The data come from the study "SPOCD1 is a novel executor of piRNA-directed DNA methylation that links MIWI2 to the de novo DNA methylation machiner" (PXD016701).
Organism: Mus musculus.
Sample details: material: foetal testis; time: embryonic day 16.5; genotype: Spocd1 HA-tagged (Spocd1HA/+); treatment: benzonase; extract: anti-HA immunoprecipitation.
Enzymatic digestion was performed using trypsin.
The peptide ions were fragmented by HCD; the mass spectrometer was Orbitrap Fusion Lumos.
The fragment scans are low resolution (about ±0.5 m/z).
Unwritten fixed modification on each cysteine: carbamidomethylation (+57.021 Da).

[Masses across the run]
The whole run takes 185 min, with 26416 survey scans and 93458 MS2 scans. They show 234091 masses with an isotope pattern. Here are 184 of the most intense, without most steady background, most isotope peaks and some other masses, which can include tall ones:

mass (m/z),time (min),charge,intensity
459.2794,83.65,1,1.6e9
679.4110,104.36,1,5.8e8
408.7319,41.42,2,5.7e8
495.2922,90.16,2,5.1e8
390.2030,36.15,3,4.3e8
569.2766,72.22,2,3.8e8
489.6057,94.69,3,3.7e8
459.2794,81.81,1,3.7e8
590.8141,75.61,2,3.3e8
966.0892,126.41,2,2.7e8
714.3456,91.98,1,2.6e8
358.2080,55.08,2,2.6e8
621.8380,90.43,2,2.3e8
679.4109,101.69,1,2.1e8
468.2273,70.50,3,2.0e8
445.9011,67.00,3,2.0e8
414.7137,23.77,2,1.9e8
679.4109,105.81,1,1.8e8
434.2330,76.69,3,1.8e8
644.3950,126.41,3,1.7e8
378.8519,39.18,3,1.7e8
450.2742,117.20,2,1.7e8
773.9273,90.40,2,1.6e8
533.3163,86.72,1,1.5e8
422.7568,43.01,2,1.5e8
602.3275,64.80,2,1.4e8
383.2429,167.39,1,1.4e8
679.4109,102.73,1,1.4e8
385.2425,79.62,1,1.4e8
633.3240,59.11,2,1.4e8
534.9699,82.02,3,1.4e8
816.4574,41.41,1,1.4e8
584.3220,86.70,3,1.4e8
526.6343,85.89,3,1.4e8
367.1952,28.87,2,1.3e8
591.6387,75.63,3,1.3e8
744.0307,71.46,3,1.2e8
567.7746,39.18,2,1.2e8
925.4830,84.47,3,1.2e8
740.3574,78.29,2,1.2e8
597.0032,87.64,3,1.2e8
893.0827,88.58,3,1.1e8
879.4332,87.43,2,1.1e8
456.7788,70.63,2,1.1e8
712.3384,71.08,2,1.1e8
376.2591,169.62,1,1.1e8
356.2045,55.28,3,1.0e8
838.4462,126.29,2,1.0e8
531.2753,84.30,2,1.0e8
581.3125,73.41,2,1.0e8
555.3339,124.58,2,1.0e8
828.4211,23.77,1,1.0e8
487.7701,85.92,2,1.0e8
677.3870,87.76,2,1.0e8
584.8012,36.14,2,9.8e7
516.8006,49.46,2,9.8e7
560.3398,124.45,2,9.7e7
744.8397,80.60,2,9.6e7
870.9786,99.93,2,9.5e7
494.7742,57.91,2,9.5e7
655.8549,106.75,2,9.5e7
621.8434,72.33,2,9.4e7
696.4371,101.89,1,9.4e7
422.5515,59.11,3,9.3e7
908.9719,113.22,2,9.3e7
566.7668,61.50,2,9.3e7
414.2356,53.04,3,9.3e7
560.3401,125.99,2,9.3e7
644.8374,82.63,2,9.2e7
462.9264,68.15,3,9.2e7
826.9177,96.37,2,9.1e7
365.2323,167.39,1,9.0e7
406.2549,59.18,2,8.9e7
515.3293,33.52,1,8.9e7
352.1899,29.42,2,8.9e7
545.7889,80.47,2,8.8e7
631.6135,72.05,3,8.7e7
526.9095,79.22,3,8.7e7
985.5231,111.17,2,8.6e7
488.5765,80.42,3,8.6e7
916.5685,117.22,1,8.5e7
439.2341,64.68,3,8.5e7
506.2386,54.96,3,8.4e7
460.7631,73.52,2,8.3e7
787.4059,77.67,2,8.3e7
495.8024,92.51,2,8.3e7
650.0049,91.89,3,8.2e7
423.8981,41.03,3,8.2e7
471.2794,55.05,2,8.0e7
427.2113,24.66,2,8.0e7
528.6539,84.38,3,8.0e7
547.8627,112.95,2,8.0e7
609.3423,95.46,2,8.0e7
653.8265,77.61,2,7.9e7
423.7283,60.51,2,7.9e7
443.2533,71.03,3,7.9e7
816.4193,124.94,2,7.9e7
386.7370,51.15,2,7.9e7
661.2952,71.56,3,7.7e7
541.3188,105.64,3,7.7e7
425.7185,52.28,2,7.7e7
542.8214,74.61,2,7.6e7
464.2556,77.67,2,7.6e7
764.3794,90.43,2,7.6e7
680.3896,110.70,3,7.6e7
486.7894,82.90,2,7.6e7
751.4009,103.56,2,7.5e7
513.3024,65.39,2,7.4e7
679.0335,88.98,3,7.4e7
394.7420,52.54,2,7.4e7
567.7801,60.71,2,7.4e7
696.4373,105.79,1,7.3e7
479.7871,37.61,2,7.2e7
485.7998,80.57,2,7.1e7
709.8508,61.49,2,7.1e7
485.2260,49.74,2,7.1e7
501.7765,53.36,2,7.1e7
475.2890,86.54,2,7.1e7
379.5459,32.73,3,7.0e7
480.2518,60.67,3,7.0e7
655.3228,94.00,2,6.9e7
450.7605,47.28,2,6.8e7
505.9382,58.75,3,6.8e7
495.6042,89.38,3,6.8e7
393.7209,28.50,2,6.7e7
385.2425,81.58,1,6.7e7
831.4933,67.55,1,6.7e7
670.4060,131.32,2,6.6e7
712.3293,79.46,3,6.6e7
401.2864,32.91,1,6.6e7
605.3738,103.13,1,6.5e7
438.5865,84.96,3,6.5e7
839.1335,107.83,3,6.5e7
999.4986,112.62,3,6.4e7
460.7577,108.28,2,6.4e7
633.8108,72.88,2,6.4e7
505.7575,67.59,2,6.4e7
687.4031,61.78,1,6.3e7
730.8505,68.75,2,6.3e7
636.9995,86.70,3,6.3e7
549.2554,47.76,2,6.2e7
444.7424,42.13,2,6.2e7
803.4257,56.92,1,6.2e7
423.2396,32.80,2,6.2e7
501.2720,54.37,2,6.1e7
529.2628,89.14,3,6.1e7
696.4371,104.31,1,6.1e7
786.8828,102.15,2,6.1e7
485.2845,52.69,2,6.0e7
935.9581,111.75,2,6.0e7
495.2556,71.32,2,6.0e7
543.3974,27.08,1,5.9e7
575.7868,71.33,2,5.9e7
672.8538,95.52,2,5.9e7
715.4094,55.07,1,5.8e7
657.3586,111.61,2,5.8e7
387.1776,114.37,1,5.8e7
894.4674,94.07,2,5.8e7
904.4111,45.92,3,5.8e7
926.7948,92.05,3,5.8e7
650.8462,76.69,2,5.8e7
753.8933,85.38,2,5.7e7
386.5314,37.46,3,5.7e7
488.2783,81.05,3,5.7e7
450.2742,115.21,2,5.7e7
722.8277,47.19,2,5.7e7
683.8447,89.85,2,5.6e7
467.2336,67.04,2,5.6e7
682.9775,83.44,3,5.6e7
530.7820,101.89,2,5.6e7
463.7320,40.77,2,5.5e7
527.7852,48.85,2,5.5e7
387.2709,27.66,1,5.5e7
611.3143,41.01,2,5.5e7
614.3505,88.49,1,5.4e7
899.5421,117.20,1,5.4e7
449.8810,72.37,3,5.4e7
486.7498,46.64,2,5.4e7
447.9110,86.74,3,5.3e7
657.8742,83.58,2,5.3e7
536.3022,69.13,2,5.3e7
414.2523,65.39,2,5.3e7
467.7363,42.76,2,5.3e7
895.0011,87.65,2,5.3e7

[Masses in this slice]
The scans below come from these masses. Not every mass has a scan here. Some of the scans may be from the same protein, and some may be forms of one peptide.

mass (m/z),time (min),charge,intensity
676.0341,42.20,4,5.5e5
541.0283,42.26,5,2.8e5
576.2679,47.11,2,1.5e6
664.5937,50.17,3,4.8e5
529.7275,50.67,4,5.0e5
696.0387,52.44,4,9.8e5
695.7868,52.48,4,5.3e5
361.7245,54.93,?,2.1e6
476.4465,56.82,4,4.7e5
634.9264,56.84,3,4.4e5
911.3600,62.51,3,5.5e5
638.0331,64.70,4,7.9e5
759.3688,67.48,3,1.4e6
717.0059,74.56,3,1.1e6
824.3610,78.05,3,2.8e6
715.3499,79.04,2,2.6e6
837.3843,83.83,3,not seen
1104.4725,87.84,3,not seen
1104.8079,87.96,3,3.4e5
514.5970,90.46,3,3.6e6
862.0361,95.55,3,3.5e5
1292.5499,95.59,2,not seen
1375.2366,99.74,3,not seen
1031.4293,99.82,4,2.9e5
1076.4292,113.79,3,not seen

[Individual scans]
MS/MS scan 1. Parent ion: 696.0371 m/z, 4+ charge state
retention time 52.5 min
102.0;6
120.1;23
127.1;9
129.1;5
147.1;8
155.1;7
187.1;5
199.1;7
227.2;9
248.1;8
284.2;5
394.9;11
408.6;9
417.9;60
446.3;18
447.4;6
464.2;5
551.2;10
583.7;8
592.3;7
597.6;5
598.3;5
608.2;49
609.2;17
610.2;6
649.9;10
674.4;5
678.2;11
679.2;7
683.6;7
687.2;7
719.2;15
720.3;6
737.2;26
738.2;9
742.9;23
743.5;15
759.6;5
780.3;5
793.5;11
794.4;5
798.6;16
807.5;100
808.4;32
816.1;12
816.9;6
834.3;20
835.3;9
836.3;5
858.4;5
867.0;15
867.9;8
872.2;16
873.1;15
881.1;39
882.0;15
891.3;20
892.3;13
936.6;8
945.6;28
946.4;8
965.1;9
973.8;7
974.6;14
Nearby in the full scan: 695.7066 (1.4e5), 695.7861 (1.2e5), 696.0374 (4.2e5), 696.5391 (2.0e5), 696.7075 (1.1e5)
Candidates:
- SCLSQGREHQDGEEFEGPEGSCER isolated at M+1 (confidence 99%)
From: Kielin/chordin-like protein (Kcp, Q3U492)
Labelled peaks: {"464.2": "y3", "551.2": "y4", "608.2": "y5", "737.2": "y6", "834.3": "y7", "417.9": "y7++", "891.3": "y8", "248.1": "b2", "592.3": "b10++", "678.2": "b12++", "742.9": "b13++", "881.1": "b15++", "945.6": "b16++", "973.8": "b17++", "936.6": "b16-H2O++", "965.1": "b17-H2O++", "446.3": "y8++ or y3-H2O", "649.9": "b11++ or b17+++", "719.2": "y6-H2O or b19-H2O+++", "807.5": "b14++ or y21+++", "120.1": "imm F", "609.2": "y5 iso1", "738.2": "y6 iso1", "835.3": "y7 iso1", "892.3": "y8 iso1"}

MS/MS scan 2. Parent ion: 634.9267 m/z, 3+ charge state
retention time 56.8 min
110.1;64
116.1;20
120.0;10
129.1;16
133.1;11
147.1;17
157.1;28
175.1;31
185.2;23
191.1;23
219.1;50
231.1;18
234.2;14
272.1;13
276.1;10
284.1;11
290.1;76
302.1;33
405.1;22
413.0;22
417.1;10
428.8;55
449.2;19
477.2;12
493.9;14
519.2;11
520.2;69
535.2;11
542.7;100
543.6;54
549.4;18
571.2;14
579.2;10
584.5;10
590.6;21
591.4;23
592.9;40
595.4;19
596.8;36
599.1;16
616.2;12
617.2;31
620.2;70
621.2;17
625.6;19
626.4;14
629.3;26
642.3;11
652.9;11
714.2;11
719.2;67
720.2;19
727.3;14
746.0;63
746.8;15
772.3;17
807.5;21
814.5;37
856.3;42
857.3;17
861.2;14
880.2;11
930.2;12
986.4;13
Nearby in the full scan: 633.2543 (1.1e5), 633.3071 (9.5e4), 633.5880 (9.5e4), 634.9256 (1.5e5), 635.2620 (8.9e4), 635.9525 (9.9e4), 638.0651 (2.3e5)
Candidates:
- DCHGEDFSVHVTNDDR (confidence 99%)
From: Kielin/chordin-like protein (Kcp, Q3U492)
Labelled peaks: {"175.1": "y1", "290.1": "y2", "405.1": "y3", "519.2": "y4", "620.2": "y5", "719.2": "y6", "856.3": "y7", "595.4": "y10++", "652.9": "y11++", "746.0": "y13++", "814.5": "y14++", "596.8": "y15+++", "276.1": "b2", "413.0": "b3", "599.1": "b5", "714.2": "b6", "861.2": "b7", "592.9": "b10++", "642.3": "b11++", "807.5": "b14++", "930.2": "b8-H2O", "428.8": "y7++ or b11+++", "110.1": "imm H", "120.0": "imm F", "621.2": "y5 iso1", "720.2": "y6 iso1", "857.3": "y7 iso1"}

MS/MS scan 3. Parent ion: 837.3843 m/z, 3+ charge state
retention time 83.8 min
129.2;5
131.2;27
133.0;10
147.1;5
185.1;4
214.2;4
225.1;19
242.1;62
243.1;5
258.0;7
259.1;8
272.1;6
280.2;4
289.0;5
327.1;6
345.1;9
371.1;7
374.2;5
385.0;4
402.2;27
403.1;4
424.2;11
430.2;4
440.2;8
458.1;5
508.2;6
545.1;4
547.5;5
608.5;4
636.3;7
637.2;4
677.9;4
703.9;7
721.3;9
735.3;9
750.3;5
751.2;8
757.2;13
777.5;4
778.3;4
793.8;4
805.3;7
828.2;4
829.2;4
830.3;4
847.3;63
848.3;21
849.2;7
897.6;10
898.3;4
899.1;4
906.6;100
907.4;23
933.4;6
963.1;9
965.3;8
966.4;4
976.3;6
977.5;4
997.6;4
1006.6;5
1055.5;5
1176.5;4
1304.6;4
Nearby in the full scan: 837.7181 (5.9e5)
Candidates:
- LQCPSLPCLHQVTEPGTCCPR (confidence 99%)
From: Kielin/chordin-like protein (Kcp, Q3U492)
Labelled peaks: {"272.1": "y2", "750.3": "y6", "847.3": "y7", "424.2": "y7++", "976.3": "y8", "1176.5": "y10", "1304.6": "y11", "721.3": "y12++", "906.6": "y15++", "963.1": "y16++", "1006.6": "y17++", "757.2": "y19+++", "242.1": "b2", "402.2": "b3", "830.3": "y7-NH3", "897.6": "y15-H2O++", "751.2": "y19-H2O+++", "225.1": "b2-NH3", "385.0": "b3-NH3", "214.2": "a2", "374.2": "a3", "403.1": "b3 iso1", "848.3": "y7 iso1", "977.5": "y8 iso1"}

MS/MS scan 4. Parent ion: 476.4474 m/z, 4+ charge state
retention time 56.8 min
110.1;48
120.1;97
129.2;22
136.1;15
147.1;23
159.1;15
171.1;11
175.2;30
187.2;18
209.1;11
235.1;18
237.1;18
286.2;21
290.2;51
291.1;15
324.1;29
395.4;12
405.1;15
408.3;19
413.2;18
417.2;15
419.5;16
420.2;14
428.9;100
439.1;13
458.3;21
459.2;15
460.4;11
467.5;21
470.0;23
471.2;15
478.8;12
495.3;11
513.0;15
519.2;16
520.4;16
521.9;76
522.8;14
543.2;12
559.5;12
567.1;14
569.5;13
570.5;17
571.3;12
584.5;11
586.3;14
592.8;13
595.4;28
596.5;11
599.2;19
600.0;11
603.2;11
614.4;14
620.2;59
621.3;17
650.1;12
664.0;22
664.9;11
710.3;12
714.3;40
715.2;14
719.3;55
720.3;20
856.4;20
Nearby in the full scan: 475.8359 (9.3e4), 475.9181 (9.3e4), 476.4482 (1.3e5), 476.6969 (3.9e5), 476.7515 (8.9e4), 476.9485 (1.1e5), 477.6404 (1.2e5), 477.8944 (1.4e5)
Same neutral mass as scan 2, at another charge and at about the same time. Shared peaks include scan 2's y1, y2, y3, y4, y5, y6, y7 and y10++.
Candidates:
- DCHGEDFSVHVTNDDR (confidence 99%)
From: Kielin/chordin-like protein (Kcp, Q3U492)
Labelled peaks: {"175.2": "y1", "290.2": "y2", "405.1": "y3", "519.2": "y4", "620.2": "y5", "719.3": "y6", "856.4": "y7", "521.9": "y9++", "595.4": "y10++", "413.2": "b3", "470.0": "b4", "599.2": "b5", "714.3": "b6", "592.8": "b10++", "603.2": "y5-NH3", "428.9": "y7++ or b11+++", "110.1": "imm H", "120.1": "imm F", "621.3": "y5 iso1", "715.2": "b6 iso1", "720.3": "y6 iso1"}

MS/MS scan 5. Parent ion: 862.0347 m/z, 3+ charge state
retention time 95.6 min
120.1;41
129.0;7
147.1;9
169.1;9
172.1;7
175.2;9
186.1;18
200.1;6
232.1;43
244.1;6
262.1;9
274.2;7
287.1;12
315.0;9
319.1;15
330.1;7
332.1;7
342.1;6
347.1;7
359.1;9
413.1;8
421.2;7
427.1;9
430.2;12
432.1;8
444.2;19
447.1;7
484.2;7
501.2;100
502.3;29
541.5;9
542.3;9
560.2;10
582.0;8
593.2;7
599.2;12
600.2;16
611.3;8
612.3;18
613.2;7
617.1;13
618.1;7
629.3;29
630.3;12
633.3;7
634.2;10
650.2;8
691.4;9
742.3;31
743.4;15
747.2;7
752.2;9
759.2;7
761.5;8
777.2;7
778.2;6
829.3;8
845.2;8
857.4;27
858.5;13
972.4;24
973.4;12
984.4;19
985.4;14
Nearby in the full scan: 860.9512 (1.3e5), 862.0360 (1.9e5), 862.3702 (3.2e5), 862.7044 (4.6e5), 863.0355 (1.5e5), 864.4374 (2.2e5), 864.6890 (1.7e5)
Candidates:
- GQTCGLCGNFNGFAQDDLQGPDGR (confidence 99%)
From: Kielin/chordin-like protein (Kcp, Q3U492)
Labelled peaks: {"175.2": "y1", "232.1": "y2", "347.1": "y3", "444.2": "y4", "501.2": "y5", "629.3": "y6", "742.3": "y7", "857.4": "y8", "972.4": "y9", "984.4": "y18++", "186.1": "b2", "287.1": "b3", "447.1": "b4", "617.1": "b6", "777.2": "b7", "634.2": "b12++", "330.1": "y3-NH3", "484.2": "y5-NH3", "611.3": "y6-H2O", "612.3": "y6-NH3", "169.1": "b2-NH3", "599.2": "b6-H2O", "600.2": "b6-NH3", "759.2": "b7-H2O", "120.1": "imm F", "502.3": "y5 iso1", "613.2": "y6-NH3 iso1", "618.1": "b6 iso1", "630.3": "y6 iso1", "743.4": "y7 iso1", "858.5": "y8 iso1", "973.4": "y9 iso1"}

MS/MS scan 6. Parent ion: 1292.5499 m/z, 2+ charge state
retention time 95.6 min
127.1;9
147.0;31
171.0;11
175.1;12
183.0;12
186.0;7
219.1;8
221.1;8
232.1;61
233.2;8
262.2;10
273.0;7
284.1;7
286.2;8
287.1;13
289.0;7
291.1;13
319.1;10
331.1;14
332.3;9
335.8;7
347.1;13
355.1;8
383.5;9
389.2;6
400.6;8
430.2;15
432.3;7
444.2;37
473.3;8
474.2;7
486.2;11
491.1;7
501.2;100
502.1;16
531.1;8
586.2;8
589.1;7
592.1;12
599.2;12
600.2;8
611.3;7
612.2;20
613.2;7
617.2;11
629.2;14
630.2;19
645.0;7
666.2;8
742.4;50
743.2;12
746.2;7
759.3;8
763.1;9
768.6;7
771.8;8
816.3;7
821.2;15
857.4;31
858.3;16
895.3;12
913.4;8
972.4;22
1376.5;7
The same neutral mass as scan 5, at another charge and at about the same time. Shared peaks include scan 5's y2, y3, y4, y5, y6, y7, y8 and y9.
Candidates:
- GQTCGLCGNFNGFAQDDLQGPDGR (confidence 99%)
From: Kielin/chordin-like protein (Kcp, Q3U492)
Labelled peaks: {"175.1": "y1", "232.1": "y2", "347.1": "y3", "444.2": "y4", "501.2": "y5", "629.2": "y6", "742.4": "y7", "857.4": "y8", "972.4": "y9", "186.0": "b2", "287.1": "b3", "617.2": "b6", "611.3": "y6-H2O", "612.2": "y6-NH3", "895.3": "y17-H2O++", "430.2": "b4-NH3", "486.2": "b5-H2O", "599.2": "b6-H2O", "759.3": "b7-H2O", "816.3": "b8-H2O", "502.1": "y5 iso1", "613.2": "y6-NH3 iso1", "743.2": "y7 iso1", "858.3": "y8 iso1"}

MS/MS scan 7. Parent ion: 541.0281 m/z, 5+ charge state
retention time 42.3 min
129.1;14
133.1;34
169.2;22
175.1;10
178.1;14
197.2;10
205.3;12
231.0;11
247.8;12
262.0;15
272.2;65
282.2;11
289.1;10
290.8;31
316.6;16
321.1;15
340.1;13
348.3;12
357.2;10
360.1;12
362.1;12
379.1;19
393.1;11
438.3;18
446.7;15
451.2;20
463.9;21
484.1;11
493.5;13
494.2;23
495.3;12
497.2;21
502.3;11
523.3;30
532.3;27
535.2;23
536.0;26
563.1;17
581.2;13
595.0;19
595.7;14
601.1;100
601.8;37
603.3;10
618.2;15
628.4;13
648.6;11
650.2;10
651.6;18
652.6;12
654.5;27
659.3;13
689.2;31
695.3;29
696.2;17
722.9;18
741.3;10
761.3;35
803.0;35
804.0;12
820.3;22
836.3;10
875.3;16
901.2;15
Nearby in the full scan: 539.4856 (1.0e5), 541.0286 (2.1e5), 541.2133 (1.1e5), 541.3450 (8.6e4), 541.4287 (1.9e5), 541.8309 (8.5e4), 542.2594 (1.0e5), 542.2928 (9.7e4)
Candidates:
- HTTPGSCCPVCKDPTQSCMHQGR (confidence 99%)
From: Kielin/chordin-like protein (Kcp, Q3U492)
Labelled peaks: {"175.1": "y1", "360.1": "y3", "497.2": "y4", "628.4": "y5", "875.3": "y7", "722.9": "y12++", "803.0": "y13++", "601.1": "y15+++", "340.1": "b3", "494.2": "b5", "247.8": "b5++", "581.2": "b6", "741.3": "b7", "451.2": "b8++", "901.2": "b8 or y15++"}

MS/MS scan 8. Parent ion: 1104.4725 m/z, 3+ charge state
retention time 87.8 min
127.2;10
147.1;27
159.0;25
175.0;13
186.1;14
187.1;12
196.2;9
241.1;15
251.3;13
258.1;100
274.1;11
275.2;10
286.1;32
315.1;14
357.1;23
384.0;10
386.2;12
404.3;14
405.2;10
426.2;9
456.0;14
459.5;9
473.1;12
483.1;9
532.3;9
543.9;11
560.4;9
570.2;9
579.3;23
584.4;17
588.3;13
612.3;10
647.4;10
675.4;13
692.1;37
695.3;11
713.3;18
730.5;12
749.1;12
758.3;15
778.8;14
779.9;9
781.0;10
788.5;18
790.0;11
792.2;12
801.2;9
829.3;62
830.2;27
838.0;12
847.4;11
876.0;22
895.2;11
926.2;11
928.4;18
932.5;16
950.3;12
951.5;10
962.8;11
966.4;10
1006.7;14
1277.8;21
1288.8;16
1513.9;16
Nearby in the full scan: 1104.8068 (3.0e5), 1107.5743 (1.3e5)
Candidates:
- WVASGEQWAVDACTSCSCVAGTVHCQTQR (confidence 99%)
From: Kielin/chordin-like protein (Kcp, Q3U492)
Labelled peaks: {"175.0": "y1", "404.3": "y3", "532.3": "y4", "692.1": "y5", "829.3": "y6", "928.4": "y7", "543.9": "y9++", "579.3": "y10++", "876.0": "y15++", "584.4": "y15+++", "1006.7": "y17++", "790.0": "y21+++", "1277.8": "y22++", "1513.9": "y27++", "286.1": "b2", "357.1": "b3", "251.3": "b5++", "758.3": "b7", "386.2": "y3-H2O", "426.2": "b4-H2O", "483.1": "b5-H2O", "612.3": "b6-H2O", "258.1": "a2", "926.2": "y16++ or b8-H2O", "159.0": "imm W", "830.2": "y6 iso1"}

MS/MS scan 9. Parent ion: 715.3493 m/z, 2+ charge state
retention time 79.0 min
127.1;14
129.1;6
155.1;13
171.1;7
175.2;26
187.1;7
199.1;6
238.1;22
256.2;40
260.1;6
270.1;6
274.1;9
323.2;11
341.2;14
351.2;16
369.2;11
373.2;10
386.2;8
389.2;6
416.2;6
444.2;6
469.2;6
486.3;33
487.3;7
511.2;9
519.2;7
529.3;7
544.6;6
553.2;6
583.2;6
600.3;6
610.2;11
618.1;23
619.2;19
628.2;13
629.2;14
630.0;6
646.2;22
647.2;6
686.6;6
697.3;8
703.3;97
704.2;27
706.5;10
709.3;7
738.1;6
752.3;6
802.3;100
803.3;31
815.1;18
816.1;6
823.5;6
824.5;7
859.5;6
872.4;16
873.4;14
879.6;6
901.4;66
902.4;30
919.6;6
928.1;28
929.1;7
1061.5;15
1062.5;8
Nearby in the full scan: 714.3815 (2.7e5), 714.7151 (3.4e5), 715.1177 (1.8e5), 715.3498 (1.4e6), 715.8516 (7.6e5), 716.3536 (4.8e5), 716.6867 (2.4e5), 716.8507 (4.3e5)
Candidates:
- GPTLCVVGCPVDR (confidence 99%)
From: Kielin/chordin-like protein (Kcp, Q3U492)
Labelled peaks: {"175.2": "y1", "389.2": "y3", "486.3": "y4", "646.2": "y5", "703.3": "y6", "802.3": "y7", "901.4": "y8", "1061.5": "y9", "155.1": "b2", "256.2": "b3", "369.2": "b4", "529.3": "b5", "469.2": "y4-NH3", "238.1": "b3-H2O", "351.2": "b4-H2O", "511.2": "b5-H2O", "610.2": "b6-H2O", "709.3": "b7-H2O", "127.1": "a2", "341.2": "a4", "600.3": "a6", "628.2": "b6 or y5-H2O", "629.2": "y5-NH3 or y11-H2O++", "706.5": "precursor-H2O++", "487.3": "y4 iso1", "647.2": "y5 iso1", "704.2": "y6 iso1", "803.3": "y7 iso1", "902.4": "y8 iso1", "1062.5": "y9 iso1"}

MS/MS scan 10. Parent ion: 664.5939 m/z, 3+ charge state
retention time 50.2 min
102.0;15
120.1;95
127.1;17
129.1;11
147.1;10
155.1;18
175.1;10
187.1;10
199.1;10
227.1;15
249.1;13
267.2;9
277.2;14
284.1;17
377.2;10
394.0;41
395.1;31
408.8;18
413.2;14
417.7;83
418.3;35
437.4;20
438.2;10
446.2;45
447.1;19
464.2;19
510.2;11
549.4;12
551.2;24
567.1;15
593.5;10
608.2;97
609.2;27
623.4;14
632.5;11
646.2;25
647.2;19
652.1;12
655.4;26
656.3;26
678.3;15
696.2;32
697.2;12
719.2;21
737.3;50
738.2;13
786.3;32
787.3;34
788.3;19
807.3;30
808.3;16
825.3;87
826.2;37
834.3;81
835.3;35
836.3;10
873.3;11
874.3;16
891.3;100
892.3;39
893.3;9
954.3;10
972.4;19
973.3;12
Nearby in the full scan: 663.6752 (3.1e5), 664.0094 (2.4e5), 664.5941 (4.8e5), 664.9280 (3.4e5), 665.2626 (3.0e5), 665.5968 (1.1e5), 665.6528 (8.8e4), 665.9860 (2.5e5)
Candidates:
- EHQDGEEFEGPEGSCER (confidence 99%)
From: Kielin/chordin-like protein (Kcp, Q3U492)
Labelled peaks: {"175.1": "y1", "464.2": "y3", "551.2": "y4", "608.2": "y5", "737.3": "y6", "834.3": "y7", "417.7": "y7++", "891.3": "y8", "446.2": "y8++", "267.2": "b2", "510.2": "b4", "567.1": "b5", "284.1": "b5++", "696.2": "b6", "825.3": "b7", "413.2": "b7++", "972.4": "b8", "873.3": "y8-H2O", "874.3": "y8-NH3", "249.1": "b2-H2O", "678.3": "b6-H2O", "807.3": "b7-H2O", "954.3": "b8-H2O", "102.0": "a1", "120.1": "imm F", "609.2": "y5 iso1", "697.2": "b6 iso1", "738.2": "y6 iso1", "826.2": "b7 iso1", "835.3": "y7 iso1", "892.3": "y8 iso1", "973.3": "b8 iso1"}

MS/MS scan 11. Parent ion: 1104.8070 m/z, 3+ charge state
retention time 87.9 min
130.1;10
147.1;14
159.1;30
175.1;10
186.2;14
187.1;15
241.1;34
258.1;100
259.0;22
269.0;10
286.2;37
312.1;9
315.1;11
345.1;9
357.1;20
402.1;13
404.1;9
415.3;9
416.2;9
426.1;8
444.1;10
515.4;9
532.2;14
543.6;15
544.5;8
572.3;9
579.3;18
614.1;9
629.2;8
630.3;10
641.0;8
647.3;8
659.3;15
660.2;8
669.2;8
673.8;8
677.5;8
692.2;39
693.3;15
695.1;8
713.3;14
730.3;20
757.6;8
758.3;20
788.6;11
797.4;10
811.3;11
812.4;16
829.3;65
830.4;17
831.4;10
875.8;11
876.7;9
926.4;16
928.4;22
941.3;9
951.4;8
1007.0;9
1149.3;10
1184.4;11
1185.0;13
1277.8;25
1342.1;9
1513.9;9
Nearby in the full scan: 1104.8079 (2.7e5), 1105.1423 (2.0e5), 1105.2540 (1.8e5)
Candidates:
- WVASGEQWAVDACTSCSCVAGTVHCQTQR isolated at M+1 (confidence 98%)
From: Kielin/chordin-like protein (Kcp, Q3U492)
Labelled peaks: {"175.1": "y1", "404.1": "y3", "532.2": "y4", "692.2": "y5", "829.3": "y6", "415.3": "y6++", "928.4": "y7", "515.4": "y8++", "579.3": "y10++", "875.8": "y15++", "695.1": "y18+++", "1149.3": "y20++", "1184.4": "y21++", "1277.8": "y22++", "1513.9": "y27++", "286.2": "b2", "357.1": "b3", "444.1": "b4", "630.3": "b6", "758.3": "b7", "811.3": "y6-H2O", "812.4": "y6-NH3", "426.1": "b4-H2O", "258.1": "a2", "730.3": "a7", "926.4": "y16++ or b8-H2O", "159.1": "imm W", "693.3": "y5 iso1", "830.4": "y6 iso1"}

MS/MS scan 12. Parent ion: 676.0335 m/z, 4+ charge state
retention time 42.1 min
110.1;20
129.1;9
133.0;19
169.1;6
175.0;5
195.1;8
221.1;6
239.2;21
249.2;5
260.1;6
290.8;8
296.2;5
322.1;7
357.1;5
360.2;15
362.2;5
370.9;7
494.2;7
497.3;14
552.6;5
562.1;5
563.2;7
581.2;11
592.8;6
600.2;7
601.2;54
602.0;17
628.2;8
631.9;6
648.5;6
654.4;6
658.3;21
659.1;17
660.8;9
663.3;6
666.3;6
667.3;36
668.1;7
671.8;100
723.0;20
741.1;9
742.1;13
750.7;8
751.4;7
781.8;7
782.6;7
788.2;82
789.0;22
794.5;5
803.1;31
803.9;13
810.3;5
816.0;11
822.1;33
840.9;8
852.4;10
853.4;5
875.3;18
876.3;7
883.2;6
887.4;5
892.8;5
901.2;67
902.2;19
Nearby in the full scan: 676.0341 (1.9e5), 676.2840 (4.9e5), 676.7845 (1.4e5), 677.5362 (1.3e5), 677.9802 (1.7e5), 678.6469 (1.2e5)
The same neutral mass as scan 7, in a different charge state and at about the same time. Shared peaks include scan 7's b7, y1, y3, y4, y5, y7, y12++ and y13++.
Candidates:
- HTTPGSCCPVCKDPTQSCMHQGR (confidence 99%)
From: Kielin/chordin-like protein (Kcp, Q3U492)
Labelled peaks: {"175.0": "y1", "360.2": "y3", "497.3": "y4", "628.2": "y5", "788.2": "y6", "875.3": "y7", "723.0": "y12++", "803.1": "y13++", "852.4": "y14++", "822.1": "y21+++", "239.2": "b2", "494.2": "b5", "581.2": "b6", "741.1": "b7", "221.1": "b2-H2O", "322.1": "b3-H2O", "883.2": "b8-H2O", "840.9": "b15-H2O++", "601.2": "y15+++ or y10++", "901.2": "b8 or y15++", "671.8": "precursor-H2O++++", "110.1": "imm H", "789.0": "y6 iso1", "876.3": "y7 iso1"}

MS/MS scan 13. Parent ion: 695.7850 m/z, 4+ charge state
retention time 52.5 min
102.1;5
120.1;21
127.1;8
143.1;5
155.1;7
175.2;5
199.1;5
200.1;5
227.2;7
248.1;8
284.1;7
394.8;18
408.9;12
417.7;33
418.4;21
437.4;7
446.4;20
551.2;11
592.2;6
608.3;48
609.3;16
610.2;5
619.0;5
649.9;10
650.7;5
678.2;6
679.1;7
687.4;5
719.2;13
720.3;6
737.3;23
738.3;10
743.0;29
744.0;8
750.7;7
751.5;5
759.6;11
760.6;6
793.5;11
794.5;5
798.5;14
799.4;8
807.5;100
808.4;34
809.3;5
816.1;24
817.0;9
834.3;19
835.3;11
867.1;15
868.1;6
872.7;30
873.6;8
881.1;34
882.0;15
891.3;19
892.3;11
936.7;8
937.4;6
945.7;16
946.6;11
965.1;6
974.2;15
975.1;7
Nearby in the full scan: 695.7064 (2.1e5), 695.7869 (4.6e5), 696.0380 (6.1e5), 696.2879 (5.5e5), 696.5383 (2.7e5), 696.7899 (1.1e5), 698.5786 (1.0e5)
Compared with scan 10, the neutral mass is about 788.35 Da heavier. The peaks in common include that scan's y1, y4, y5, y6, y7, y7++, y8 and y8++. Shifted by that mass, divided by the ion's charge: that scan's b5++ to 678.2 (b12++ here).
Candidates:
- SCLSQGREHQDGEEFEGPEGSCER (confidence 99%)
From: Kielin/chordin-like protein (Kcp, Q3U492)
Labelled peaks: {"175.2": "y1", "551.2": "y4", "608.3": "y5", "737.3": "y6", "834.3": "y7", "417.7": "y7++", "891.3": "y8", "446.4": "y8++", "248.1": "b2", "592.2": "b10++", "678.2": "b12++", "743.0": "b13++", "881.1": "b15++", "945.7": "b16++", "974.2": "b17++", "719.2": "y6-H2O", "798.5": "b14-H2O++", "649.9": "b11++ or b17+++", "807.5": "b14++ or y21+++", "120.1": "imm F", "609.3": "y5 iso1", "738.3": "y6 iso1", "835.3": "y7 iso1", "892.3": "y8 iso1"}

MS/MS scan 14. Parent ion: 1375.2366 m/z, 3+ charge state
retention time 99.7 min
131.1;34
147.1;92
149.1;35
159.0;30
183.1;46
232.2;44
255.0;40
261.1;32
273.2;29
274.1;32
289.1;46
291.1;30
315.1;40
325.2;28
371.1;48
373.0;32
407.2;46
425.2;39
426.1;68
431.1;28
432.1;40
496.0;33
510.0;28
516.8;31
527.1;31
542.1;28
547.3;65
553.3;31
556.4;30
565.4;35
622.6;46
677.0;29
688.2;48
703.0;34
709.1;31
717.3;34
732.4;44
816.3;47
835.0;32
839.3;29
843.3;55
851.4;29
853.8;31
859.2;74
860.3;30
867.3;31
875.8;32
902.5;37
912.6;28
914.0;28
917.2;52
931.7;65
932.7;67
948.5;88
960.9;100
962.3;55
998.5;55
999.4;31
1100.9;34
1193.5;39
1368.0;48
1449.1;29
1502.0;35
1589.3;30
Candidates:
- GIITCAQVQCVSACIWPQEGPSDCCPQCSGCEHGGR isolated at M+2 (confidence 90%)
From: Kielin/chordin-like protein (Kcp, Q3U492)
Labelled peaks: {"232.2": "y2", "289.1": "y3", "426.1": "y4", "859.2": "y8", "510.0": "y9++", "960.9": "y17++", "1368.0": "y23++", "273.2": "b5++", "843.3": "b8", "527.1": "b5-H2O", "159.0": "imm W", "860.3": "y8 iso1"}

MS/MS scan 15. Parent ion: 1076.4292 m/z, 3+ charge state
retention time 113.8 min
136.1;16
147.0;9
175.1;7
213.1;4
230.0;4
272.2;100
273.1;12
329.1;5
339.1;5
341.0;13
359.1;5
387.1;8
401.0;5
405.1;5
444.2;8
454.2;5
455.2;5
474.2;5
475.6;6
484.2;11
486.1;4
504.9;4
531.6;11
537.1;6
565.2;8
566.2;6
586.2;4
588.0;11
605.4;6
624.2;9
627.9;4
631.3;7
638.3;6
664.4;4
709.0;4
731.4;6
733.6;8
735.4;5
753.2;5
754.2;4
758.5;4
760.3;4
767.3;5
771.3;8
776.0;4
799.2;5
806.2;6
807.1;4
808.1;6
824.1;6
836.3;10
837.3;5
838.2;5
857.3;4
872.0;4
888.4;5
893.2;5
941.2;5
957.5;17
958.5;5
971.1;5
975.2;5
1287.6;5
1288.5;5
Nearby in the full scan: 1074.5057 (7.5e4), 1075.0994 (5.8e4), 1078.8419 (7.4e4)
Candidates:
- EDCCPACDSCDYLGVSYLSSQEFPDPR (confidence 99%)
From: Kielin/chordin-like protein (Kcp, Q3U492)
Labelled peaks: {"175.1": "y1", "272.2": "y2", "484.2": "y4", "631.3": "y5", "760.3": "y6", "888.4": "y7", "531.6": "y9++", "405.1": "b3", "565.2": "b4", "893.2": "b7", "957.5": "y8-H2O", "537.1": "a4", "136.1": "imm Y", "958.5": "y8-H2O iso1"}

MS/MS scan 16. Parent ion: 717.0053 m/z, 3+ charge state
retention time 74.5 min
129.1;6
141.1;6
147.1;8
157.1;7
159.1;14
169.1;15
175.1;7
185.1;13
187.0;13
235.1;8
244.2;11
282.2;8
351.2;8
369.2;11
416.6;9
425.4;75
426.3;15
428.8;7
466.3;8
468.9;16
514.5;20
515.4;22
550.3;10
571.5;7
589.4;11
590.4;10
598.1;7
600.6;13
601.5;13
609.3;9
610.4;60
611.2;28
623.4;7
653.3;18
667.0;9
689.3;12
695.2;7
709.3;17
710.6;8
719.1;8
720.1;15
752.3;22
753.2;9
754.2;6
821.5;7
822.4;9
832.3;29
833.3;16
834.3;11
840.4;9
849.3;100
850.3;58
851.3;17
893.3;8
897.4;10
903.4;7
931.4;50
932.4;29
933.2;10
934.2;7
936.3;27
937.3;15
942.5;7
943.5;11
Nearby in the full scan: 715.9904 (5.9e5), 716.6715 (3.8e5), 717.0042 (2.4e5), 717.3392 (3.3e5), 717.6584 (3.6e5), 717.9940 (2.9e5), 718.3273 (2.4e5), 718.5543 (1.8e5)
Candidates:
- LACSRDEVPALSPGSCCLR isolated at M+1 (confidence 99%)
From: Kielin/chordin-like protein (Kcp, Q3U492)
Labelled peaks: {"175.1": "y1", "695.2": "y5", "752.3": "y6", "849.3": "y7", "425.4": "y7++", "936.3": "y8", "609.3": "y11++", "185.1": "b2", "832.3": "b7", "416.6": "b7++", "931.4": "b8", "466.3": "b8++", "550.3": "b10++", "893.3": "y16-H2O++", "903.4": "a8", "710.6": "precursor-H2O+++", "753.2": "y6 iso1", "833.3": "b7 iso1", "850.3": "y7 iso1", "932.4": "b8 iso1", "937.3": "y8 iso1"}

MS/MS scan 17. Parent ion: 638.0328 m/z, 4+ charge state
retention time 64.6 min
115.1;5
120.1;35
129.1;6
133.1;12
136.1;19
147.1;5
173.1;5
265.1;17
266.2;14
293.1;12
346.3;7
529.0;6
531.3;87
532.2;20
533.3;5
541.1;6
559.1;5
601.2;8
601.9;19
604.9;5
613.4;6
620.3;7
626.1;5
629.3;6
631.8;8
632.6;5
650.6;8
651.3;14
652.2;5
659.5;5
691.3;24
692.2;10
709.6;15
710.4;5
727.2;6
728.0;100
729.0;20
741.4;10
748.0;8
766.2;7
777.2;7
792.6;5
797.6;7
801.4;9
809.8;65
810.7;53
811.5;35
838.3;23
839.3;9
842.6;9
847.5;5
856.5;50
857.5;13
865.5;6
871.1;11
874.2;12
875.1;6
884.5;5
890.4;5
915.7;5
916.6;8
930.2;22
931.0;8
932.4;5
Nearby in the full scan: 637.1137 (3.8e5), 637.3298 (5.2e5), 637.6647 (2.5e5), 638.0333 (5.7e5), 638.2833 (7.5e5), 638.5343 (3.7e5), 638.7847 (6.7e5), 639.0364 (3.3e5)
Candidates:
- KPCPPAPCAHPSPGPCFCPVCR (confidence 90%)
From: Kielin/chordin-like protein (Kcp, Q3U492)
Labelled peaks: {"531.3": "y4", "691.3": "y5", "346.3": "y5++", "838.3": "y6", "651.3": "b6", "650.6": "b12++", "728.0": "b14++", "856.5": "b16++", "930.2": "b17++", "890.4": "b8-H2O", "120.1": "imm F", "532.2": "y4 iso1", "652.2": "b6 iso1", "692.2": "y5 iso1", "839.3": "y6 iso1"}

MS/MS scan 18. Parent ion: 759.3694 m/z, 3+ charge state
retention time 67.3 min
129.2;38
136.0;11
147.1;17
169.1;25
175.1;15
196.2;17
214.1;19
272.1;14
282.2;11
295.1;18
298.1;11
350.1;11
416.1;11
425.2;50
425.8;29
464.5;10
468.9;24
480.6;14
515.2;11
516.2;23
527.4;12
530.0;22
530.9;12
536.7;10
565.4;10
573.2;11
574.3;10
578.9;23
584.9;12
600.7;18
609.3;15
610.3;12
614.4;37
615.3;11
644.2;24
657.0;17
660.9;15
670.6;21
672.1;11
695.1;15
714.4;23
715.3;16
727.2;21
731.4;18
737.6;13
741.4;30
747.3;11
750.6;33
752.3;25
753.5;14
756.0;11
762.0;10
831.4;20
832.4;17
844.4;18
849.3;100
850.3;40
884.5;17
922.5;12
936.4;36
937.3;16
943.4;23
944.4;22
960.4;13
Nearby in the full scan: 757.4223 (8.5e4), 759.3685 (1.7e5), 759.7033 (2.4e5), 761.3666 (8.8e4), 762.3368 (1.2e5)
Candidates:
- KLACSRDEVPALSPGSCCLR (confidence 99%)
From: Kielin/chordin-like protein (Kcp, Q3U492)
Labelled peaks: {"175.1": "y1", "695.1": "y5", "752.3": "y6", "849.3": "y7", "425.2": "y7++", "936.4": "y8", "609.3": "y11++", "960.4": "b8", "578.9": "b10++", "614.4": "b11++", "295.1": "b3-H2O", "943.4": "b8-NH3", "214.1": "a2", "714.4": "b13++ or y13-H2O++", "831.4": "b7 or y7-H2O", "850.3": "y7 iso1", "937.3": "y8 iso1"}

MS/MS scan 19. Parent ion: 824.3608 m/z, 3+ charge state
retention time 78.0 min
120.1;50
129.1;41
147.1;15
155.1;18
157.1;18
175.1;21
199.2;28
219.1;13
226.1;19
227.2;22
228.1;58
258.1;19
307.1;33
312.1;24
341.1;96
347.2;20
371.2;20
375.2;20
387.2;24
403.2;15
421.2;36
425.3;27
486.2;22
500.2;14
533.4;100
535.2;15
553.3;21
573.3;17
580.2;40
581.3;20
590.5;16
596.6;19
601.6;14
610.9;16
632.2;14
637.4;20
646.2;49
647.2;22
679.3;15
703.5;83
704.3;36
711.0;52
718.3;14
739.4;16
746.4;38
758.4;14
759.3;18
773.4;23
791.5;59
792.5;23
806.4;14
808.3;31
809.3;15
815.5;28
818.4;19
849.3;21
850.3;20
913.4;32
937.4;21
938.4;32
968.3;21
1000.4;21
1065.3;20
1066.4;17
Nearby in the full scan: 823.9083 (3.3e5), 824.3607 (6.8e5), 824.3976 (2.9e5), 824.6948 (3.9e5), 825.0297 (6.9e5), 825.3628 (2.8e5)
Candidates:
- KYEPGESFQPGADPCEVCICK (confidence 99%)
From: Kielin/chordin-like protein (Kcp, Q3U492)
Labelled peaks: {"147.1": "y1", "307.1": "y2", "580.2": "y4", "679.3": "y5", "808.3": "y6", "968.3": "y7", "1065.3": "y8", "703.5": "y12++", "421.2": "b3", "938.4": "b8", "610.9": "b11++", "646.2": "b12++", "129.1": "y1-H2O", "500.2": "b4-H2O", "773.4": "b7-H2O", "573.3": "b10-H2O++", "637.4": "b12-H2O++", "937.4": "b17-H2O++", "403.2": "b3-H2O or y3-NH3", "818.4": "precursor-H2O+++", "120.1": "imm F", "581.3": "y4 iso1", "809.3": "y6 iso1"}

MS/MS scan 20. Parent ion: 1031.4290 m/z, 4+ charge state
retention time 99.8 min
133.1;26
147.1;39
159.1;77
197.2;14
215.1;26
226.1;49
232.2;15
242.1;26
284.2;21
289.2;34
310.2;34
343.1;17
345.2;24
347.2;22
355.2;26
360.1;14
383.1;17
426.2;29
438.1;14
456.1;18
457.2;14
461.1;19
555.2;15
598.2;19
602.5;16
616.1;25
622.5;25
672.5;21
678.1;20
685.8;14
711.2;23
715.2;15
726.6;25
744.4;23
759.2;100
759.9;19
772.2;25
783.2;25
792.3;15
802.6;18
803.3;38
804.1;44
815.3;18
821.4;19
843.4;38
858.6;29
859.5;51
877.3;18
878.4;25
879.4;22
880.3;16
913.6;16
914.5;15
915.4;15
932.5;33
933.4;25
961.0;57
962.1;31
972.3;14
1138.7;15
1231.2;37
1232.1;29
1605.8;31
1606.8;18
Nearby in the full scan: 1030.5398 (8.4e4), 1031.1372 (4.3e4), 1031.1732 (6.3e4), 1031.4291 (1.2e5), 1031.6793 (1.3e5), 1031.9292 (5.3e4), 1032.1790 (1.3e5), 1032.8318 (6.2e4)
Candidates:
- GIITCAQVQCVSACIWPQEGPSDCCPQCSGCEHGGR isolated at M+1 (confidence 98%)
From: Kielin/chordin-like protein (Kcp, Q3U492)
Labelled peaks: {"232.2": "y2", "289.2": "y3", "426.2": "y4", "555.2": "y5", "715.2": "y6", "772.2": "y7", "859.5": "y8", "932.5": "y16++", "961.0": "y17++", "759.2": "y20+++", "1231.2": "y21++", "284.2": "b3", "744.4": "b7", "843.4": "b8", "215.1": "y2-NH3", "598.2": "b6-H2O", "616.1": "b6 or b11++", "159.1": "imm W"}

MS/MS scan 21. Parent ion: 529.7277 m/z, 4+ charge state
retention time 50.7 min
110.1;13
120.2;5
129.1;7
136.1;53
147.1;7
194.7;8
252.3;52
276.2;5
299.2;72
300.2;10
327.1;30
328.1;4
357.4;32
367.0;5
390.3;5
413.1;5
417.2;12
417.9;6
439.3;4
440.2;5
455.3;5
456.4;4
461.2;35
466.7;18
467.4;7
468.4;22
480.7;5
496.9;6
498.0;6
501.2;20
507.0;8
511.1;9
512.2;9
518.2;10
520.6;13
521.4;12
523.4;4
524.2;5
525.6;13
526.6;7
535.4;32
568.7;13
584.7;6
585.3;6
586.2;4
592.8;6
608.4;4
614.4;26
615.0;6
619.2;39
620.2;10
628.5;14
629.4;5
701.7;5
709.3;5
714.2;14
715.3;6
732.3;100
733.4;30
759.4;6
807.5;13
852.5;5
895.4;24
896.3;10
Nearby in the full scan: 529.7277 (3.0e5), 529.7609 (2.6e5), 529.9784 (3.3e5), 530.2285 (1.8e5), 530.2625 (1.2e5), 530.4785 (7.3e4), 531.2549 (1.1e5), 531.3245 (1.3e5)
Relative to scan 4, the neutral mass is about 213.12 Da heavier. The peaks in common include scan 4's b3, b6 and b10++. Moved by the same mass, divided by the ion's charge: that scan's y4 to 732.3 (y6 here), y9++ to 628.5 (y11++ here).
Candidates:
- DCHGEDFSVHVTNDDRGR (confidence 99%)
From: Kielin/chordin-like protein (Kcp, Q3U492)
Labelled peaks: {"194.7": "y3++", "252.3": "y4++", "732.3": "y6", "417.2": "y7++", "466.7": "y8++", "535.4": "y9++", "357.4": "y9+++", "628.5": "y11++", "468.4": "y12+++", "759.4": "y13++", "852.5": "y15++", "568.7": "y15+++", "614.4": "y16+++", "276.2": "b2", "413.1": "b3", "714.2": "b6", "524.2": "b9++", "592.8": "b10++", "807.5": "b14++", "525.6": "precursor-H2O++++", "110.1": "imm H", "120.2": "imm F", "733.4": "y6 iso1"}

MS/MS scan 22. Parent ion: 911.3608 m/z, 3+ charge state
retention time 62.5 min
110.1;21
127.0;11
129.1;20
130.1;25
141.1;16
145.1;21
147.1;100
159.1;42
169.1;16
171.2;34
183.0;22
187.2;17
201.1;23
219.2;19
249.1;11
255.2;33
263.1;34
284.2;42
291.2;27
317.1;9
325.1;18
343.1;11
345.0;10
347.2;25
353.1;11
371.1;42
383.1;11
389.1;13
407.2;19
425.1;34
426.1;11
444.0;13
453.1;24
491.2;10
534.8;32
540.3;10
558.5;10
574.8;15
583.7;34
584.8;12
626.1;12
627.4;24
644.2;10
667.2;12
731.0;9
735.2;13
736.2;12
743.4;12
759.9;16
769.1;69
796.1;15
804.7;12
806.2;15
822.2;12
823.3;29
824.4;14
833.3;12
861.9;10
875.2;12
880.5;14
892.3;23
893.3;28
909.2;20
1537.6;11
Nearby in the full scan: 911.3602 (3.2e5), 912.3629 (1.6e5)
Candidates:
- GEEHPEGSSWVPADSPCSSCMCHK isolated at M+1 (confidence 99%)
From: Kielin/chordin-like protein (Kcp, Q3U492)
Labelled peaks: {"147.1": "y1", "284.2": "y2", "735.2": "y5", "822.2": "y6", "909.2": "y7", "583.7": "y9++", "627.4": "y10++", "769.1": "y13++", "453.1": "b4", "823.3": "b8", "129.1": "y1-H2O", "130.1": "y1-NH3", "759.9": "y13-H2O++", "169.1": "b2-H2O", "731.0": "b14-H2O++", "425.1": "a4", "110.1": "imm H", "159.1": "imm W", "824.4": "b8 iso1"}

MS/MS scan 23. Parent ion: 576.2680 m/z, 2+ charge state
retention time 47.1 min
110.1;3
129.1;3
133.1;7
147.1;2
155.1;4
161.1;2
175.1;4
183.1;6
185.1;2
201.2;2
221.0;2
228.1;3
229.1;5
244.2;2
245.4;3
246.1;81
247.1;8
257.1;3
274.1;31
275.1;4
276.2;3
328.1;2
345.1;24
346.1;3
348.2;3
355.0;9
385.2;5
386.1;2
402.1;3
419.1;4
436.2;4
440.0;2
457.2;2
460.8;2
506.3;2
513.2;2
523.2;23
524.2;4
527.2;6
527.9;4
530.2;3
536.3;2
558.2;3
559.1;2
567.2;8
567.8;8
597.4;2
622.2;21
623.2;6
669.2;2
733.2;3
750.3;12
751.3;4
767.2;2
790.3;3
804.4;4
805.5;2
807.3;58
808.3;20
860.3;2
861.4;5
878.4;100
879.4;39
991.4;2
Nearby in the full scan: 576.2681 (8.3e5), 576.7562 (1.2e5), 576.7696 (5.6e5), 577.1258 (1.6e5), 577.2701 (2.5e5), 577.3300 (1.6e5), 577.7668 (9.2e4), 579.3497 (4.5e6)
Candidates:
- CLAGQVSCTR (confidence 99%)
From: Kielin/chordin-like protein (Kcp, Q3U492)
Labelled peaks: {"175.1": "y1", "276.2": "y2", "436.2": "y3", "523.2": "y4", "622.2": "y5", "750.3": "y6", "807.3": "y7", "878.4": "y8", "274.1": "b2", "345.1": "b3", "402.1": "b4", "530.2": "b5", "419.1": "y3-NH3", "733.2": "y6-NH3", "790.3": "y7-NH3", "860.3": "y8-H2O", "861.4": "y8-NH3", "513.2": "b5-NH3", "133.1": "a1", "246.1": "a2", "567.2": "precursor-H2O++", "524.2": "y4 iso1", "623.2": "y5 iso1", "751.3": "y6 iso1", "808.3": "y7 iso1", "879.4": "y8 iso1"}

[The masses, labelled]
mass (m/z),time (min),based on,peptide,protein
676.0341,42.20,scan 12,HTTPGSCCPVCKDPTQSCMHQGR,Kcp
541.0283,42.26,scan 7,HTTPGSCCPVCKDPTQSCMHQGR,Kcp
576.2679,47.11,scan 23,CLAGQVSCTR,Kcp
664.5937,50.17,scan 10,EHQDGEEFEGPEGSCER,Kcp
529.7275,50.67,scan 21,DCHGEDFSVHVTNDDRGR,Kcp
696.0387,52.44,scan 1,SCLSQGREHQDGEEFEGPEGSCER isolated at M+1,Kcp
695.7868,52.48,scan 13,SCLSQGREHQDGEEFEGPEGSCER,Kcp
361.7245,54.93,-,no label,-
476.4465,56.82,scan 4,DCHGEDFSVHVTNDDR,Kcp
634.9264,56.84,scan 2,DCHGEDFSVHVTNDDR,Kcp
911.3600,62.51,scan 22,GEEHPEGSSWVPADSPCSSCMCHK isolated at M+1,Kcp
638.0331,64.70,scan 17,KPCPPAPCAHPSPGPCFCPVCR,Kcp
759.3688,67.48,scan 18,KLACSRDEVPALSPGSCCLR,Kcp
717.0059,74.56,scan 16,LACSRDEVPALSPGSCCLR isolated at M+1,Kcp
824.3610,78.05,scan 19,KYEPGESFQPGADPCEVCICK,Kcp
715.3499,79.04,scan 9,GPTLCVVGCPVDR,Kcp
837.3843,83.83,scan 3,LQCPSLPCLHQVTEPGTCCPR,Kcp
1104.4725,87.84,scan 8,WVASGEQWAVDACTSCSCVAGTVHCQTQR,Kcp
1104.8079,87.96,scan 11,WVASGEQWAVDACTSCSCVAGTVHCQTQR isolated at M+1,Kcp
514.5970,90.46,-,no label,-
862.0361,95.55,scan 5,GQTCGLCGNFNGFAQDDLQGPDGR,Kcp
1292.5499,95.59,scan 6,GQTCGLCGNFNGFAQDDLQGPDGR,Kcp
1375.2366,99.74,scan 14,GIITCAQVQCVSACIWPQEGPSDCCPQCSGCEHGGR isolated at M+2,Kcp
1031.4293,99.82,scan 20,GIITCAQVQCVSACIWPQEGPSDCCPQCSGCEHGGR isolated at M+1,Kcp
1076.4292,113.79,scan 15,EDCCPACDSCDYLGVSYLSSQEFPDPR,Kcp

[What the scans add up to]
- Scans 1, 2, 3, 4, 5, 6, 7, 8, 9, 10, 11, 12, 13, 14, 15, 16, 17, 18, 19, 20, 21, 22 and 23: 17 peptides of Kielin/chordin-like protein (Kcp, Q3U492). These scans cover residues 774-800, 878-923, 926-956, 964-1044, 1133-1184, 1187-1206, 1243-1260, 1340-1363 and 1474-1486 of its 1550 residues.